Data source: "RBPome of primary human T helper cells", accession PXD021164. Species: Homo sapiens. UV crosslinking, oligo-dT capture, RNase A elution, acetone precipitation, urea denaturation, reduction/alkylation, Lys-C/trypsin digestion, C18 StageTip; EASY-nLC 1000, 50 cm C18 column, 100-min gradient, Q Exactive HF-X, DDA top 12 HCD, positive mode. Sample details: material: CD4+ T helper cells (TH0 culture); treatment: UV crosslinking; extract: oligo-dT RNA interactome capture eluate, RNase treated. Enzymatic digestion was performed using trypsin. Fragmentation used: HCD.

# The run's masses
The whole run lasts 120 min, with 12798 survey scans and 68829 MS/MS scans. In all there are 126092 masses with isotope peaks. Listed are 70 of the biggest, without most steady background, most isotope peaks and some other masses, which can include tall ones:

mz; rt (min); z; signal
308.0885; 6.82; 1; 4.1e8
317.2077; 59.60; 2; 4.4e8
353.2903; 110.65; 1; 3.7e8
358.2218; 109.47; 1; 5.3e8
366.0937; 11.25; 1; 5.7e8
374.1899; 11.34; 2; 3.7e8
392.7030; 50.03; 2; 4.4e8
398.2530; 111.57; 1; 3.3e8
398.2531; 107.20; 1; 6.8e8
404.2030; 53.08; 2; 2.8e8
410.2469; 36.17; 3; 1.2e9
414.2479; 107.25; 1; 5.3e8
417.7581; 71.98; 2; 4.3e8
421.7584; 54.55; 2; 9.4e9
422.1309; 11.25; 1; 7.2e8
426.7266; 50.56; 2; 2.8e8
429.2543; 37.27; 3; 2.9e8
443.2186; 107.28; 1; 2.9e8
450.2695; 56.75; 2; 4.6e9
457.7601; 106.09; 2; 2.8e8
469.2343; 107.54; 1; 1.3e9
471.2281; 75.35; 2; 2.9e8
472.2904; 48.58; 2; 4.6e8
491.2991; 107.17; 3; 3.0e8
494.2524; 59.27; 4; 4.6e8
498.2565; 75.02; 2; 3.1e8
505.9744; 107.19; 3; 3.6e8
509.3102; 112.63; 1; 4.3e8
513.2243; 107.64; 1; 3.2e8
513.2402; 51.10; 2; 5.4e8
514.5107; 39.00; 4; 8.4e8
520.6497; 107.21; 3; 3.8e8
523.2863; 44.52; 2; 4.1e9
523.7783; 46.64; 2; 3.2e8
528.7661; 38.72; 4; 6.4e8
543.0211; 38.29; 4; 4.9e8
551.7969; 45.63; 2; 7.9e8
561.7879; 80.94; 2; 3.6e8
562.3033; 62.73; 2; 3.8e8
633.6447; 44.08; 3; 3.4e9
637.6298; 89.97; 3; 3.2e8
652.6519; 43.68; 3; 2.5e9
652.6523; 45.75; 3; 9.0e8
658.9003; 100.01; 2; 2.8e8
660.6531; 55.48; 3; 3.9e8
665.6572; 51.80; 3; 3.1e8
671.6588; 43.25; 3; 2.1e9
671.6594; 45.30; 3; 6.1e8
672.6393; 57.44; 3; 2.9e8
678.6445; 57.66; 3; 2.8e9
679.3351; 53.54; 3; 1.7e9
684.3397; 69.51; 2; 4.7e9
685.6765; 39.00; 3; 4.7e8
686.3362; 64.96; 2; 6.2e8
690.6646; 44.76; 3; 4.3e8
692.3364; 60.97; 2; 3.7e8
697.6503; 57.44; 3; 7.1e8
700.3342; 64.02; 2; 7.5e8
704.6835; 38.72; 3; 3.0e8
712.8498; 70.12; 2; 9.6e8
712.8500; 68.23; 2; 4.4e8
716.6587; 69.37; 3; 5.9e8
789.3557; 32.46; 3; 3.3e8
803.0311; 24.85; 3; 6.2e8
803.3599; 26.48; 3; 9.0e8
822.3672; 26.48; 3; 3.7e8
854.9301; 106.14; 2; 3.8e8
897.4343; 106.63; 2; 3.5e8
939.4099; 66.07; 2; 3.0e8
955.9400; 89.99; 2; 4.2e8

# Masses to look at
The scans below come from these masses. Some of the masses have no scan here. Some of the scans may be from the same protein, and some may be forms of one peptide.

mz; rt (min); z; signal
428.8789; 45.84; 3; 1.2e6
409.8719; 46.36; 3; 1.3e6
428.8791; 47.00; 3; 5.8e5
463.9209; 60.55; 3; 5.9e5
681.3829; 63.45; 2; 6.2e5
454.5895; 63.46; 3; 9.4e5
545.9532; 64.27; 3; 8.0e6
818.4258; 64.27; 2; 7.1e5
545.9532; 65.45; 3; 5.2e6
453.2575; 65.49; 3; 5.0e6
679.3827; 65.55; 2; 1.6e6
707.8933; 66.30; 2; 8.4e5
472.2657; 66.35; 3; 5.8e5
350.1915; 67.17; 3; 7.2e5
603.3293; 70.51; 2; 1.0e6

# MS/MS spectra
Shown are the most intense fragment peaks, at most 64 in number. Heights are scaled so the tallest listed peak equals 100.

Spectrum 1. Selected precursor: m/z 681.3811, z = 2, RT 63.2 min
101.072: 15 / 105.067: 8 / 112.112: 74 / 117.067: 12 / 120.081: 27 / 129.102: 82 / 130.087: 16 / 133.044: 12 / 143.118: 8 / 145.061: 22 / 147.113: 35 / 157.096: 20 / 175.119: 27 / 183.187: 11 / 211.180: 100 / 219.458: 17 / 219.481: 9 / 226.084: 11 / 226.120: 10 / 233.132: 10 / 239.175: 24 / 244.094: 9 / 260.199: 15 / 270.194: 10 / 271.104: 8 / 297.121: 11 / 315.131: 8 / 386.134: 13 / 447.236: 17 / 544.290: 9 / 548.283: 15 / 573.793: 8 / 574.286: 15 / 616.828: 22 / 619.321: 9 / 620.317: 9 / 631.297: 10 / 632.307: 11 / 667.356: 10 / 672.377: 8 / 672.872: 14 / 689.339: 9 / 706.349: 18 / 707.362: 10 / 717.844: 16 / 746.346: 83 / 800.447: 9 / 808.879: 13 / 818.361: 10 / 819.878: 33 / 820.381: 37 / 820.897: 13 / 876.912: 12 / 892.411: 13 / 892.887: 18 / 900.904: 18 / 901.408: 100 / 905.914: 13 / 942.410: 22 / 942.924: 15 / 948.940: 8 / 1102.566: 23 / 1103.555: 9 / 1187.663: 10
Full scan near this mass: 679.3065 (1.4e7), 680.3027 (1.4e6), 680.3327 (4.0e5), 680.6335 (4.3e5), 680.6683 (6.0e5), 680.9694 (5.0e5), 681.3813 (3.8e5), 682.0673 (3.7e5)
Potential peptides:
- RIPW[+3.9949]TAASSQLK - doubtful
Protein: SRA stem-loop-interacting RNA-binding protein, mitochondrial (SLIRP, Q9GZT3), if the peptide is right
Assigned peaks: 101.072: imm(Q) | 129.102: y1-H2O+ | 130.087: y1-NH3+ | 147.113: y1+ | 260.199: y2+ | 270.194: b2+ | 672.377: prec-H2O++ | 672.872: prec-NH3++ | 800.447: b7+ | 1102.566: b10+ | 1187.663: y11-H2O+

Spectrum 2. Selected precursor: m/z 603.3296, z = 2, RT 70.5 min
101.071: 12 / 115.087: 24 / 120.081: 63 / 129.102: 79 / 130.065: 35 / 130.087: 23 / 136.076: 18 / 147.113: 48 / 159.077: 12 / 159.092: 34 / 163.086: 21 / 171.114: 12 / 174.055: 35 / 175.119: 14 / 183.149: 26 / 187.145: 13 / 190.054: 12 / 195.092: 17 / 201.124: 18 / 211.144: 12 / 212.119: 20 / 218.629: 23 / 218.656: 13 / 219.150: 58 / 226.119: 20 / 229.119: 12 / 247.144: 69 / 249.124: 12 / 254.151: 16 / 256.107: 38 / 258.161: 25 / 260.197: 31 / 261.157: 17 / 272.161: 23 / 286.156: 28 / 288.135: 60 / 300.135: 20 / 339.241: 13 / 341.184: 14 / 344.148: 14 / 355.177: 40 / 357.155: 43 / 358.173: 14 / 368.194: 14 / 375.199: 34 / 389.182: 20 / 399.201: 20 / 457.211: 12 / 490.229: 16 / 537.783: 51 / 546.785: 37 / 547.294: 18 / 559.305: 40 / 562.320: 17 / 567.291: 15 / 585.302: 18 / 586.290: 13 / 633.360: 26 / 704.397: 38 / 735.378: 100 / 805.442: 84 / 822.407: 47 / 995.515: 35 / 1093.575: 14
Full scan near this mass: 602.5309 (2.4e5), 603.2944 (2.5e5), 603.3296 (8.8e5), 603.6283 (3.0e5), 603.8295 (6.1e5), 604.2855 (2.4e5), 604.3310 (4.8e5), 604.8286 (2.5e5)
Potential peptides:
- IPW[+3.9949]TAASSQLK - fairly confident
Protein: SRA stem-loop-interacting RNA-binding protein, mitochondrial (SLIRP, Q9GZT3)
Assigned peaks: 101.071: imm(Q) | 129.102: y1-H2O+ | 130.087: y1-NH3+ | 147.113: y1+ | 159.092: imm(W) | 183.149: a2+ | 211.144: b2+ | 260.197: y2+ | 389.182: int. PW[+3.9949]T | 537.783: y10-H2O++ | 546.785: y10++ | 562.320: y5+ | 633.360: y6+ | 704.397: y7+ | 805.442: y8+ | 995.515: y9+

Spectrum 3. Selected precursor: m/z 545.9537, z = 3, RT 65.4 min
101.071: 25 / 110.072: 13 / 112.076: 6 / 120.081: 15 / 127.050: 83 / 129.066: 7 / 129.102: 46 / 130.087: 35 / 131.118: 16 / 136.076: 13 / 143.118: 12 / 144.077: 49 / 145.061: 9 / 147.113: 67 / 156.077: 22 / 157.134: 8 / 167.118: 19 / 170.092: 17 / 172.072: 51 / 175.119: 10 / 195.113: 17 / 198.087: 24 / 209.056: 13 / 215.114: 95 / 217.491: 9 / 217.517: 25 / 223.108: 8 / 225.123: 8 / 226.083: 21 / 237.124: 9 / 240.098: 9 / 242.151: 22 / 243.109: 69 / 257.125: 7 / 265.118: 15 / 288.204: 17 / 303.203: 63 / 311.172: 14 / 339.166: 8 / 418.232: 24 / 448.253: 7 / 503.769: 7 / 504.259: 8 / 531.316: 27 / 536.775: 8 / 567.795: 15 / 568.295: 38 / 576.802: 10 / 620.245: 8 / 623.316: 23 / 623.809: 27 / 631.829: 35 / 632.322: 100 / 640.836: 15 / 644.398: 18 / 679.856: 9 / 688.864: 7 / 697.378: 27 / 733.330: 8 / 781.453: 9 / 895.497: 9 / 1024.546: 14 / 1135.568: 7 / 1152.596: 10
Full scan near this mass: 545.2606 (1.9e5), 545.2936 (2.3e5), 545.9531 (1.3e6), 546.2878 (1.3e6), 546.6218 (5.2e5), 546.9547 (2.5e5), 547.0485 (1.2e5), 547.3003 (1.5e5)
Potential peptides:
- [+57.0215]-NALQQENHIIDGVK - leaning
Protein: SRA stem-loop-interacting RNA-binding protein, mitochondrial (SLIRP, Q9GZT3), if the peptide is right
Assigned peaks: 101.071: imm(Q) | 110.072: imm(H) | 129.102: y1-H2O+ | 130.087: y1-NH3+ | 144.077: a1+ | 147.113: y1+ | 172.072: b1+ | 215.114: a2+ | 226.083: b2-NH3+ | 242.151: int. LQ | 243.109: b2+ | 257.125: int. QQ | 303.203: y3+ | 339.166: b3-NH3+ | 418.232: y4+ | 448.253: y8++ | 503.769: y9-H2O++ | 504.259: y9-NH3++ | 531.316: y5+ | 567.795: y10-H2O++ | 568.295: y10-NH3++ | 576.802: y10++ | 631.829: y11-H2O++ | 632.322: y11-NH3++ | 640.836: y11++ | 644.398: y6+ | 688.864: y12-NH3++ | 697.378: y12++ | 781.453: y7+ | 895.497: y8+ | 1024.546: y9+ | 1135.568: y10-NH3+ | 1152.596: y10+

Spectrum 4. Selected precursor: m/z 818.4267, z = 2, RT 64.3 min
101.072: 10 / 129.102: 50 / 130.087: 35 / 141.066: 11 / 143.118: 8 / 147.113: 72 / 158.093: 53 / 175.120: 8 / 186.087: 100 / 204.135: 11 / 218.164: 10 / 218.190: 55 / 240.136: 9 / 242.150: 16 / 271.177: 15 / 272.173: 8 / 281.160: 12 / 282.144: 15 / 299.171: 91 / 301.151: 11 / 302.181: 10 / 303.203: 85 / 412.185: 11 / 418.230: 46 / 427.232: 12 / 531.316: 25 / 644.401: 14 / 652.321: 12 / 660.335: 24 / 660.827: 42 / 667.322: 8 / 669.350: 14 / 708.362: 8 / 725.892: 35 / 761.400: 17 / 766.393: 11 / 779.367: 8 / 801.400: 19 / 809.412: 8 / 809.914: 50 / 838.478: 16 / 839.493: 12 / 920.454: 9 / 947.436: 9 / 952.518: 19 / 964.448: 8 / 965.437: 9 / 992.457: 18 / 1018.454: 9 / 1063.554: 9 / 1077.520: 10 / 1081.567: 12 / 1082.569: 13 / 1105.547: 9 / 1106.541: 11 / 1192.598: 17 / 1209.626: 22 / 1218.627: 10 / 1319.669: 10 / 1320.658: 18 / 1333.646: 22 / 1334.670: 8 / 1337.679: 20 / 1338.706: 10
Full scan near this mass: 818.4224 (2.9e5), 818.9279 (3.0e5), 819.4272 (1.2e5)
Potential peptides:
- NALQQENH[+57.0215]IIDGVK - fairly confident
Protein: SRA stem-loop-interacting RNA-binding protein, mitochondrial (SLIRP, Q9GZT3)
Assigned peaks: 101.072: imm(Q) | 129.102: y1-H2O+ | 130.087: y1-NH3+ | 147.113: y1+ | 158.093: a2+ | 186.087: b2+ | 242.150: int. LQ | 271.177: a3+ | 281.160: b3-H2O+ | 282.144: b3-NH3+ | 299.171: b3+ | 303.203: y3+ | 418.230: y4+ | 427.232: b4+ | 531.316: y5+ | 644.401: y6+ | 660.335: y11-H2O++ | 660.827: y11-NH3++ | 667.322: b11++ | 669.350: y11++ | 725.892: y12++ | 761.400: y13++ | 809.412: prec-H2O++ | 809.914: prec-NH3++ | 838.478: y7+ | 952.518: y8+ | 992.457: b8+ | 1063.554: y9-H2O+ | 1081.567: y9+ | 1082.569: y9+ 13C | 1105.547: b9+ | 1106.541: b9+ 13C | 1192.598: y10-NH3+ | 1209.626: y10+ | 1218.627: b10+ | 1319.669: y11-H2O+ | 1320.658: y11-NH3+ | 1333.646: b11+ | 1337.679: y11+

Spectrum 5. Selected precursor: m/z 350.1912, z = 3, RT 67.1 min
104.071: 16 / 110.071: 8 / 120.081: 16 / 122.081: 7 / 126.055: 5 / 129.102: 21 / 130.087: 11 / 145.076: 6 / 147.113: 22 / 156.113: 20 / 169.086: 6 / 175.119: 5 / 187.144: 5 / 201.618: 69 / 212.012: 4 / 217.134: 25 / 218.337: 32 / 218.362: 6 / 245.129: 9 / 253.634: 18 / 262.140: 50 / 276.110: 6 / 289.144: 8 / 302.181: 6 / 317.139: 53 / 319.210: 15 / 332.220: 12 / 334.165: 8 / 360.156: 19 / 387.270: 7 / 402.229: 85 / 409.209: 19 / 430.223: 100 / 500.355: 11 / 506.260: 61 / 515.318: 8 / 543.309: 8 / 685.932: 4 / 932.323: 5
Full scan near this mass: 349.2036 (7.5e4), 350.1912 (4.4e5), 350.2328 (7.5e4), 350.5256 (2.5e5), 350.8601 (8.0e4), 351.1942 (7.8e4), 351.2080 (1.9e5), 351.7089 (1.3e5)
Potential peptides:
- RC[+57.0215]ILPFDK - confident
Protein: SRA stem-loop-interacting RNA-binding protein, mitochondrial (SLIRP, Q9GZT3)
Assigned peaks: 120.081: imm(F) | 129.102: y1-H2O+ | 130.087: y1-NH3+ | 147.113: y1+ | 217.134: int. PF-CO | 245.129: int. PF | 253.634: y4++ | 262.140: y2+ | 289.144: a2+ | 317.139: b2+ | 360.156: int. PFD | 402.229: a3+ | 409.209: y3+ | 430.223: b3+ | 506.260: y4+ | 543.309: b4+

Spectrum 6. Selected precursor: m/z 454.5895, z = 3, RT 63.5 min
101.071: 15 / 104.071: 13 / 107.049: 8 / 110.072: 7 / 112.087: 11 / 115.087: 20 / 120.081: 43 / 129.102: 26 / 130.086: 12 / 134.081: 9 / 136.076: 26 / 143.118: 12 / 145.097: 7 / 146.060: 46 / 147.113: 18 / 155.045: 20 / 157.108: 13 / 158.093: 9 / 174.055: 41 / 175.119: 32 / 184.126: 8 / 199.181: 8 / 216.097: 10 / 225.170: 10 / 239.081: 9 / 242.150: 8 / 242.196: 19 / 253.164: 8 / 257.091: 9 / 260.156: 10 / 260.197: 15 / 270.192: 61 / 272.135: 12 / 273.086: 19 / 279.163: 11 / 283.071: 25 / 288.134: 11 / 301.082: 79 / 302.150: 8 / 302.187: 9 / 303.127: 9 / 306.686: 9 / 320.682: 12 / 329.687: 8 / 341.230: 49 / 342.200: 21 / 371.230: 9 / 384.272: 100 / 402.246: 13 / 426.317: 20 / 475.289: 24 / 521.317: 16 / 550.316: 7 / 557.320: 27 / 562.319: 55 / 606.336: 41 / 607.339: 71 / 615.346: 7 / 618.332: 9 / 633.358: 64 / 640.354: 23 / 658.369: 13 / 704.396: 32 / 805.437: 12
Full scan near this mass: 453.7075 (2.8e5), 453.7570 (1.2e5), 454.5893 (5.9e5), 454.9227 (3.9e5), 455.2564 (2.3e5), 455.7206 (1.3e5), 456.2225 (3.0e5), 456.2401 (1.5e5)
Relative to scan 2, this peptide measures about 156.10 Da heavier. The peaks in common include scan 2's y1+, y2+, y5+, y6+, y7+ and y8+.
Potential peptides:
- RIPW[+3.9949]TAASSQLK - fairly confident
Protein: SRA stem-loop-interacting RNA-binding protein, mitochondrial (SLIRP, Q9GZT3)
Assigned peaks: 101.071: imm(Q) | 112.087: imm(R-NH3) | 129.102: y1-H2O+ | 130.086: y1-NH3+ | 147.113: y1+ | 175.119: b3-H2O++ | 184.126: b3++ | 242.196: a2+ | 253.164: b2-NH3+ | 260.197: y2+ | 270.192: b2+ | 279.163: b4++ | 303.127: int. SSQ | 320.682: b5-H2O++ | 329.687: b5++ | 371.230: y3-NH3+ | 475.289: y4+ | 557.320: b4+ | 562.319: y5+ | 615.346: y6-H2O+ | 633.358: y6+ | 640.354: b5-H2O+ | 658.369: b5+ | 704.396: y7+ | 805.437: y8+

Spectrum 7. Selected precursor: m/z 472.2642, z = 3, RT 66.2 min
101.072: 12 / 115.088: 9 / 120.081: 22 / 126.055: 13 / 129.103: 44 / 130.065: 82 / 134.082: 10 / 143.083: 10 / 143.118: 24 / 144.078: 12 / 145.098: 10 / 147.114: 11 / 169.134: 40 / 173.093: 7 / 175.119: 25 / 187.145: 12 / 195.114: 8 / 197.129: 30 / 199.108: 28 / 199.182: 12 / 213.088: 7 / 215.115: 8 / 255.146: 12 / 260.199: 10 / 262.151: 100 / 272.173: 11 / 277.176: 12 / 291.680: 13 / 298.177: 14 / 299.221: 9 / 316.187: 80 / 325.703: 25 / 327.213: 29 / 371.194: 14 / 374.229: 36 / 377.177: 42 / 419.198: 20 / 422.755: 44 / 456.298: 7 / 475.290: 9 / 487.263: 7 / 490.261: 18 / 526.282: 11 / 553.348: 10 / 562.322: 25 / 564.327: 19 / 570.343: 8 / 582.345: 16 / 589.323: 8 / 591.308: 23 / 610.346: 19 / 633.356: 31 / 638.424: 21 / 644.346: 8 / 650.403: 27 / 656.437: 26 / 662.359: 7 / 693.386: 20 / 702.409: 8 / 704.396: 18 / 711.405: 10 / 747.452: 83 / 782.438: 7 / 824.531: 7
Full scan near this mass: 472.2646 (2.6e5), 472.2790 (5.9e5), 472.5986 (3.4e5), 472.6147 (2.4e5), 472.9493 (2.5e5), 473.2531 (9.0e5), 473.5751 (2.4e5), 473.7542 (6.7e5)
Potential peptides:
- [+57.0215]-RIPWTAASSQLK - doubtful
Protein: SRA stem-loop-interacting RNA-binding protein, mitochondrial (SLIRP, Q9GZT3), if the peptide is right
Assigned peaks: 101.072: imm(Q) | 129.103: y1-H2O+ | 147.114: y1+ | 260.199: y2+ | 299.221: a2+ | 327.213: b2+ | 475.290: y4+ | 487.263: y9-H2O++ | 562.322: y5+ | 610.346: b4+ | 633.356: y6+ | 693.386: b5-H2O+ | 704.396: y7+ | 711.405: b5+ | 782.438: b6+

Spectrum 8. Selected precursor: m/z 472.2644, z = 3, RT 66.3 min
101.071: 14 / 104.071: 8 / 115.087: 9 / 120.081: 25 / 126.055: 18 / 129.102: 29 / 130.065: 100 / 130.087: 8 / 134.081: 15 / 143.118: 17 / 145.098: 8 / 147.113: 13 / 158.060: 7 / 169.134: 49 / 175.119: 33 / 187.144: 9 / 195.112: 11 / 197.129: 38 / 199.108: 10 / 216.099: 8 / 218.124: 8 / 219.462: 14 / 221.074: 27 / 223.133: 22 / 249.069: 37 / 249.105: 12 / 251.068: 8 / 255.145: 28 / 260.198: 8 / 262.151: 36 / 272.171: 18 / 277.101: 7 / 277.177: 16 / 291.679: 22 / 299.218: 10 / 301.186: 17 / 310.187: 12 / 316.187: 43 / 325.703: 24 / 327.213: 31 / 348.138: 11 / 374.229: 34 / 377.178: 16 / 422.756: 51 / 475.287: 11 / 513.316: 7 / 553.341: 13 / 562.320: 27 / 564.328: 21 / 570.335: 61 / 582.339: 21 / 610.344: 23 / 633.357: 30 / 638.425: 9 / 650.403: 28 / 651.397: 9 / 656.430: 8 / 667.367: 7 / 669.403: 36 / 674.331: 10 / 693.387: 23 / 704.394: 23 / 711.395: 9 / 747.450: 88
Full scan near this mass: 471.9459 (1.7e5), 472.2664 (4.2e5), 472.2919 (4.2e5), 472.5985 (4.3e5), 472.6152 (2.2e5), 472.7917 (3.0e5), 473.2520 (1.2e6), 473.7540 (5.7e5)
Against scan 6, the neutral mass is about 53.02 Da heavier. Recurring here: that scan's y1+, y2+, y4+, y5+, y6+ and y7+. Shifted by that mass: that scan's b4+ to 610.344, b5+ to 711.395.
Potential peptides:
- [+57.0215]-RIPWTAASSQLK - leaning
Protein: SRA stem-loop-interacting RNA-binding protein, mitochondrial (SLIRP, Q9GZT3), if the peptide is right
Assigned peaks: 101.071: imm(Q) | 129.102: y1-H2O+ | 130.087: y1-NH3+ | 147.113: y1+ | 260.198: y2+ | 299.218: a2+ | 310.187: b2-NH3+ | 327.213: b2+ | 475.287: y4+ | 562.320: y5+ | 610.344: b4+ | 633.357: y6+ | 693.387: b5-H2O+ | 704.394: y7+ | 711.395: b5+

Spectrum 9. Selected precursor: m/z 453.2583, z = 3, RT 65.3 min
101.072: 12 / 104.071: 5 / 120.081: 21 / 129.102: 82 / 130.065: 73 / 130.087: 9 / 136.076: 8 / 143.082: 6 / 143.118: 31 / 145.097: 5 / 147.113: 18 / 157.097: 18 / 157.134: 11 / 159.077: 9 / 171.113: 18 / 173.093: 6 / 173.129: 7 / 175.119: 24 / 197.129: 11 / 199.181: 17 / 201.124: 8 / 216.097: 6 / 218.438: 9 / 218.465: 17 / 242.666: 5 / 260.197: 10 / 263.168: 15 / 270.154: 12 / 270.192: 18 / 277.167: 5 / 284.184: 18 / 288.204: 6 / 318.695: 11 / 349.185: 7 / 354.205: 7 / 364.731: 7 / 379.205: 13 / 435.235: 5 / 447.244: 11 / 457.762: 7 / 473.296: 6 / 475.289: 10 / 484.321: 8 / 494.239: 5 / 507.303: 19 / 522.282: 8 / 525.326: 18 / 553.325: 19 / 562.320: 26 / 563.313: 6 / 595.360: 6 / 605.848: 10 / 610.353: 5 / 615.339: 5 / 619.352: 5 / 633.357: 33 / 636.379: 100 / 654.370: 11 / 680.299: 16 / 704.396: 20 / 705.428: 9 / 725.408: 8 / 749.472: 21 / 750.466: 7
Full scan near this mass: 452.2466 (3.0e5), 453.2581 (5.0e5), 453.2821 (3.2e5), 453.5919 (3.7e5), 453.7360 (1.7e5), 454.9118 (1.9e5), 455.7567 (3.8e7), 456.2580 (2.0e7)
Relative to scan 6, this peptide measures about 3.99 Da lighter. Recurring here: that scan's b2+, y1+, y2+, y4+, y5+, y6+ and y7+. Shifted by that mass, divided by the ion's charge: scan 6's b4+ to 553.325, b4++ to 277.167, b5+ to 654.370.
Potential peptides:
- RIPWTAASSQLK - confident
Protein: SRA stem-loop-interacting RNA-binding protein, mitochondrial (SLIRP, Q9GZT3)
Assigned peaks: 101.072: imm(Q) | 129.102: y1-H2O+ | 130.087: y1-NH3+ | 147.113: y1+ | 175.119: b3-H2O++ | 260.197: y2+ | 270.192: b2+ | 277.167: b4++ | 354.205: b6-H2O++ | 475.289: y4+ | 525.326: a4+ | 553.325: b4+ | 562.320: y5+ | 615.339: y6-H2O+ | 633.357: y6+ | 654.370: b5+ | 704.396: y7+ | 725.408: b6+

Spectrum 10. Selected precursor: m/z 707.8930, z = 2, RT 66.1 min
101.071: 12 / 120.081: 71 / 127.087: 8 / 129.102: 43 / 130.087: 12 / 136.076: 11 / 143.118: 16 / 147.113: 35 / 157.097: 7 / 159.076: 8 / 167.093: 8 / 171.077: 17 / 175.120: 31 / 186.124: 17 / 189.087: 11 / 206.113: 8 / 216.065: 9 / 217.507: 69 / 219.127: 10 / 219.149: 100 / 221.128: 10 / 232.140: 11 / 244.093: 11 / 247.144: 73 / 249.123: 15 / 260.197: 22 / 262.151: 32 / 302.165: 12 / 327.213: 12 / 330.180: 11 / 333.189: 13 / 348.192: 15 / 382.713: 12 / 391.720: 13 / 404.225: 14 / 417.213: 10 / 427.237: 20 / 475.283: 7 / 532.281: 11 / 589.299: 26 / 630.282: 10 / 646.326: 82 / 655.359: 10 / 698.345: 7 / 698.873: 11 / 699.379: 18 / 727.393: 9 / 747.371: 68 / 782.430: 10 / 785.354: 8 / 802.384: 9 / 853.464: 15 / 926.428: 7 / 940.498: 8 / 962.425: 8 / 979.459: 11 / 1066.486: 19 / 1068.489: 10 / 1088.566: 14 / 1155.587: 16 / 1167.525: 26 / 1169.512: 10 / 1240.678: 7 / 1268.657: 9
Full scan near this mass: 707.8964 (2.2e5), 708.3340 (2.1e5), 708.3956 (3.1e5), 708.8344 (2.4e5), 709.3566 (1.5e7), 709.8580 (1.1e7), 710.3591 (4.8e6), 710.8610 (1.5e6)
Against scan 9, this peptide measures about 57.02 Da heavier. Shared peaks include scan 9's y1+, y2+ and y4+. Moved by the same mass: scan 9's b2+ to 327.213, b6+ to 782.430.
Potential peptides:
- [+57.0215]-RIPWTAASSQLK - tentative
Protein: SRA stem-loop-interacting RNA-binding protein, mitochondrial (SLIRP, Q9GZT3), if the peptide is right
Assigned peaks: 101.071: imm(Q) | 129.102: y1-H2O+ | 130.087: y1-NH3+ | 147.113: y1+ | 260.197: y2+ | 327.213: b2+ | 382.713: b6-H2O++ | 391.720: b6++ | 427.237: b7++ | 475.283: y4+ | 699.379: prec-NH3++ | 782.430: b6+ | 853.464: b7+ | 940.498: b8+ | 1088.566: y10+ | 1155.587: b10+ | 1240.678: a11+ | 1268.657: b11+

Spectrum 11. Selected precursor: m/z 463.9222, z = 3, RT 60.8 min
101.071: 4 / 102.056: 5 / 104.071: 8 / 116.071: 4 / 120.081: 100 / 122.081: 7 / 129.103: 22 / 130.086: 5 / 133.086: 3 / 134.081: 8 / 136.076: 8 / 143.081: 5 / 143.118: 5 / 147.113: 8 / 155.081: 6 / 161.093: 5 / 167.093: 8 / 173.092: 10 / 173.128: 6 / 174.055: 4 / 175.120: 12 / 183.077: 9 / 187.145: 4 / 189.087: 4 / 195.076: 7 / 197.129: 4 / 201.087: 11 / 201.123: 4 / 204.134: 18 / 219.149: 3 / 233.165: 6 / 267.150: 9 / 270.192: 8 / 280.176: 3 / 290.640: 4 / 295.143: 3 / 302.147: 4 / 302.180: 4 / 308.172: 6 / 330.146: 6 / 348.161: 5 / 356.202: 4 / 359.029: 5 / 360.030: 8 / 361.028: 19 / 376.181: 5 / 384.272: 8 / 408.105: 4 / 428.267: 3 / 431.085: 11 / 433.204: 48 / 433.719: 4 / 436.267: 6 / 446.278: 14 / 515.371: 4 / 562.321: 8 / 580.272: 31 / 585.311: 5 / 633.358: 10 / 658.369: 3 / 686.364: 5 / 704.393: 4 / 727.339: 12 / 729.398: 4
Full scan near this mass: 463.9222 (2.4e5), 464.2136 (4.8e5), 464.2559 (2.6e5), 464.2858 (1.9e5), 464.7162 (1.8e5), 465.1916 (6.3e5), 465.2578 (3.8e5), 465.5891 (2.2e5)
Potential peptides:
- RIPW[+31.9898]TAASSQLK - tentative
Protein: SRA stem-loop-interacting RNA-binding protein, mitochondrial (SLIRP, Q9GZT3), if the peptide is right
Assigned peaks: 101.071: imm(Q) | 129.103: y1-H2O+ | 130.086: y1-NH3+ | 147.113: y1+ | 175.120: b3-H2O++ | 270.192: b2+ | 308.172: y6-H2O++ | 562.321: y5+ | 585.311: b4+ | 633.358: y6+ | 658.369: a5+ | 686.364: b5+ | 704.393: y7+

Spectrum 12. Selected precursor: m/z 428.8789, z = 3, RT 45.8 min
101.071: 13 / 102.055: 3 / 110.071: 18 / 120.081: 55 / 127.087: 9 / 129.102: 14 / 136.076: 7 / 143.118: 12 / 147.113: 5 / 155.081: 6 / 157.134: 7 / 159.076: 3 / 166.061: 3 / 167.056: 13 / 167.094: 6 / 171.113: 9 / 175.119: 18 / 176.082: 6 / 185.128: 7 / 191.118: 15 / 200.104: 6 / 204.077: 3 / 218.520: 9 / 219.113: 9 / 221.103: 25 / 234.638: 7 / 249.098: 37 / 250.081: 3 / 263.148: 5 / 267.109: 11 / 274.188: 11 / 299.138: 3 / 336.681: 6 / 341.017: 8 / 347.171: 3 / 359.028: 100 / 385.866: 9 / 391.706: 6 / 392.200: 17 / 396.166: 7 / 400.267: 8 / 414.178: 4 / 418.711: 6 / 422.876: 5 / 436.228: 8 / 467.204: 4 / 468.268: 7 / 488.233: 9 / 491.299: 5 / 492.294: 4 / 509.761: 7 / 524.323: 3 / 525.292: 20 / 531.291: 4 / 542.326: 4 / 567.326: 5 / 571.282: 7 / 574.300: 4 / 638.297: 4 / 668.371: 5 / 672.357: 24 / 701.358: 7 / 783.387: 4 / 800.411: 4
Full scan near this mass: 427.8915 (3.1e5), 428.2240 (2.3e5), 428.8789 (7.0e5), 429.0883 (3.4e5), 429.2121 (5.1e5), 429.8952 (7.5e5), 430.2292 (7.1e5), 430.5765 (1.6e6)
Potential peptides:
- EHFAQFGH[+57.0215]VR - fairly confident
Protein: SRA stem-loop-interacting RNA-binding protein, mitochondrial (SLIRP, Q9GZT3)
Assigned peaks: 101.071: imm(Q) | 102.055: a1+ | 110.071: imm(H) | 120.081: imm(F) | 175.119: y1+ | 191.118: int. FA-CO | 200.104: int. AQ | 219.113: int. FA | 234.638: y3++ | 249.098: b2-H2O+ | 263.148: y4++ | 267.109: b2+ | 274.188: y2+ | 336.681: y5++ | 347.171: int. FAQ | 385.866: y9+++ | 392.200: y6-NH3++ | 396.166: b3-H2O+ | 414.178: b3+ | 422.876: prec-H2O+++ | 436.228: y7++ | 467.204: b4-H2O+ | 468.268: y3+ | 509.761: y8++ | 525.292: y4+ | 672.357: y5+ | 783.387: y6-NH3+ | 800.411: y6+

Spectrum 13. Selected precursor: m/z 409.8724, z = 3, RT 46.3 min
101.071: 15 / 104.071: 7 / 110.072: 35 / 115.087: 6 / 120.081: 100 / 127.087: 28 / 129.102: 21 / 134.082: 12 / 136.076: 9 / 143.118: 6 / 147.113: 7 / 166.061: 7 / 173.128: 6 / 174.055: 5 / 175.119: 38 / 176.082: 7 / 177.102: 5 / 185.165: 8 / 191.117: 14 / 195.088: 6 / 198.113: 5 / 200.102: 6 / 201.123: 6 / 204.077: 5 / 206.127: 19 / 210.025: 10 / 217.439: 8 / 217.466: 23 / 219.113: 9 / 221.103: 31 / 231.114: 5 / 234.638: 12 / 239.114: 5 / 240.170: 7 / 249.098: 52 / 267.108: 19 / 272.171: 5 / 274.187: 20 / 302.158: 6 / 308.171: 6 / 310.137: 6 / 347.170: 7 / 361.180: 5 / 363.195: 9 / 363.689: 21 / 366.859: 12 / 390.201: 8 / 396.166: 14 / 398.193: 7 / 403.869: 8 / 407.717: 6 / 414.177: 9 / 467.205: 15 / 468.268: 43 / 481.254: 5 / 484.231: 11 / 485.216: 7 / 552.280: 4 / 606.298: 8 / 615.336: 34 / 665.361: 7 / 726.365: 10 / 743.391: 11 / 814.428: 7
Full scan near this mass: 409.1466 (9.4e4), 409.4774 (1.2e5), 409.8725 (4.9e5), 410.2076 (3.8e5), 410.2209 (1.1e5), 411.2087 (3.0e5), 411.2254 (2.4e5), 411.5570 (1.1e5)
Compared with scan 12, the neutral mass is about 57.02 Da lighter. Recurring here: scan 12's b2+, b3+, y1+ and y2+. Shifted by that mass, divided by the ion's charge: scan 12's y3++ to 206.127, y4+ to 468.268, y4++ to 234.638, y5+ to 615.336, y5++ to 308.171.
Potential peptides:
- EHFAQFGHVR - confident
Protein: SRA stem-loop-interacting RNA-binding protein, mitochondrial (SLIRP, Q9GZT3)
Assigned peaks: 101.071: imm(Q) | 110.072: imm(H) | 120.081: imm(F) | 175.119: y1+ | 191.117: int. FA-CO | 195.088: int. GH | 200.102: int. AQ | 206.127: y3++ | 219.113: int. FA | 234.638: y4++ | 239.114: a2+ | 249.098: b2-H2O+ | 267.108: b2+ | 274.187: y2+ | 308.171: y5++ | 347.170: int. FAQ | 363.689: y6-NH3++ | 366.859: y9+++ | 396.166: b3-H2O+ | 403.869: prec-H2O+++ | 407.717: y7++ | 414.177: b3+ | 467.205: b4-H2O+ | 468.268: y4+ | 481.254: y8++ | 484.231: int. HFAQ | 485.216: b4+ | 615.336: y5+ | 726.365: y6-NH3+ | 743.391: y6+ | 814.428: y7+

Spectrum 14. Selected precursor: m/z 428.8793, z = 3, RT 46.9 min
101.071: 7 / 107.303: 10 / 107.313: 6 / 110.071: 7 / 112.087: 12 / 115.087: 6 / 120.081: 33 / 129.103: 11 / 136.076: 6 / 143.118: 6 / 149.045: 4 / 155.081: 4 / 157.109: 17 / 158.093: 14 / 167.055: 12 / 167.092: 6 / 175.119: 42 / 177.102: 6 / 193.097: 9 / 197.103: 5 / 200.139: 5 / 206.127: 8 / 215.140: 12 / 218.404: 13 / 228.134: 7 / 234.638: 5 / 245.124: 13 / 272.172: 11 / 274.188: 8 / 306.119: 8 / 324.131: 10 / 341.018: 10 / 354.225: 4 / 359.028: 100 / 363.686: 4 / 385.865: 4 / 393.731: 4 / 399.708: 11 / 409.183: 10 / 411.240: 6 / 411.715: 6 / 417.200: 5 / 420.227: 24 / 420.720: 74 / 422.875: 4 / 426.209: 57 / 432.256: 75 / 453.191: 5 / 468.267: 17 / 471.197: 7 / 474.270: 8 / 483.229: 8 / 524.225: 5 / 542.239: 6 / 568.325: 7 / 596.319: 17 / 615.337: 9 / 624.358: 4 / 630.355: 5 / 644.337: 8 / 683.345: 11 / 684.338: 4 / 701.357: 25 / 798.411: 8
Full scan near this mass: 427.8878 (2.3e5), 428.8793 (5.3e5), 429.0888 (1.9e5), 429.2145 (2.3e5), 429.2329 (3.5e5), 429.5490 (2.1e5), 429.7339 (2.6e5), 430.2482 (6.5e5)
The same precursor as scan 12. A modification may sit on another residue here, which would move the fragments between the two sites. Shared peaks include that scan's y1+, y2+ and y9+++.
Potential peptides:
- EH[+57.0215]FAQFGHVR - tentative
- E[+57.0215]HFAQFGHVR - doubtful
- [+57.0215]-EHFAQFGHVR - doubtful
Protein: SRA stem-loop-interacting RNA-binding protein, mitochondrial (SLIRP, Q9GZT3), if the peptide is right
Assigned peaks, assuming the first: 101.071: imm(Q) | 110.071: imm(H) | 112.087: imm(R-NH3) | 120.081: imm(F) | 157.109: y1-H2O+ | 158.093: y1-NH3+ | 175.119: y1+ | 206.127: y3++ | 234.638: y4++ | 274.188: y2+ | 306.119: b2-H2O+ | 324.131: b2+ | 363.686: y6-NH3++ | 385.865: y9+++ | 409.183: b6++ | 411.240: y3+ | 422.875: prec-H2O+++ | 453.191: b3-H2O+ | 468.267: y4+ | 471.197: b3+ | 524.225: b4-H2O+ | 542.239: b4+ | 615.337: y5+

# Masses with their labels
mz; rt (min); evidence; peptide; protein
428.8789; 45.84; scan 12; EHFAQFGH[+57.0215]VR; SLIRP
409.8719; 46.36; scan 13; EHFAQFGHVR; SLIRP
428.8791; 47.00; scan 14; EH[+57.0215]FAQFGHVR (uncertain); SLIRP, if the peptide is right
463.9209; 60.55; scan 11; RIPW[+31.9898]TAASSQLK (only a guess); SLIRP, if the peptide is right
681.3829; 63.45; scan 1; RIPW[+3.9949]TAASSQLK (only a guess); SLIRP, if the peptide is right
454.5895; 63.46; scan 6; RIPW[+3.9949]TAASSQLK; SLIRP
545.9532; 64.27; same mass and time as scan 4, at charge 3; NALQQENH[+57.0215]IIDGVK; SLIRP
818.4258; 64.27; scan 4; NALQQENH[+57.0215]IIDGVK; SLIRP
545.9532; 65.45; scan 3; [+57.0215]-NALQQENHIIDGVK (uncertain); SLIRP, if the peptide is right
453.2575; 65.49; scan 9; RIPWTAASSQLK; SLIRP
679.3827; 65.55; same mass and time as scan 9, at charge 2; RIPWTAASSQLK; SLIRP
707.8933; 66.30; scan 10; [+57.0215]-RIPWTAASSQLK (uncertain); SLIRP, if the peptide is right
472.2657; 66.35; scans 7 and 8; [+57.0215]-RIPWTAASSQLK (uncertain); SLIRP, if the peptide is right
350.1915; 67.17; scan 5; RC[+57.0215]ILPFDK; SLIRP
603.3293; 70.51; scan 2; IPW[+3.9949]TAASSQLK; SLIRP

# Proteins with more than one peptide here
- Scans 2, 4, 5, 6, 9, 12 and 13: 5 peptides of SRA stem-loop-interacting RNA-binding protein, mitochondrial (SLIRP, Q9GZT3). These scans cover residues 25-54 and 75-88 of its 109 residues. Scans 1, 3, 7, 8, 10, 11 and 14 may belong here too.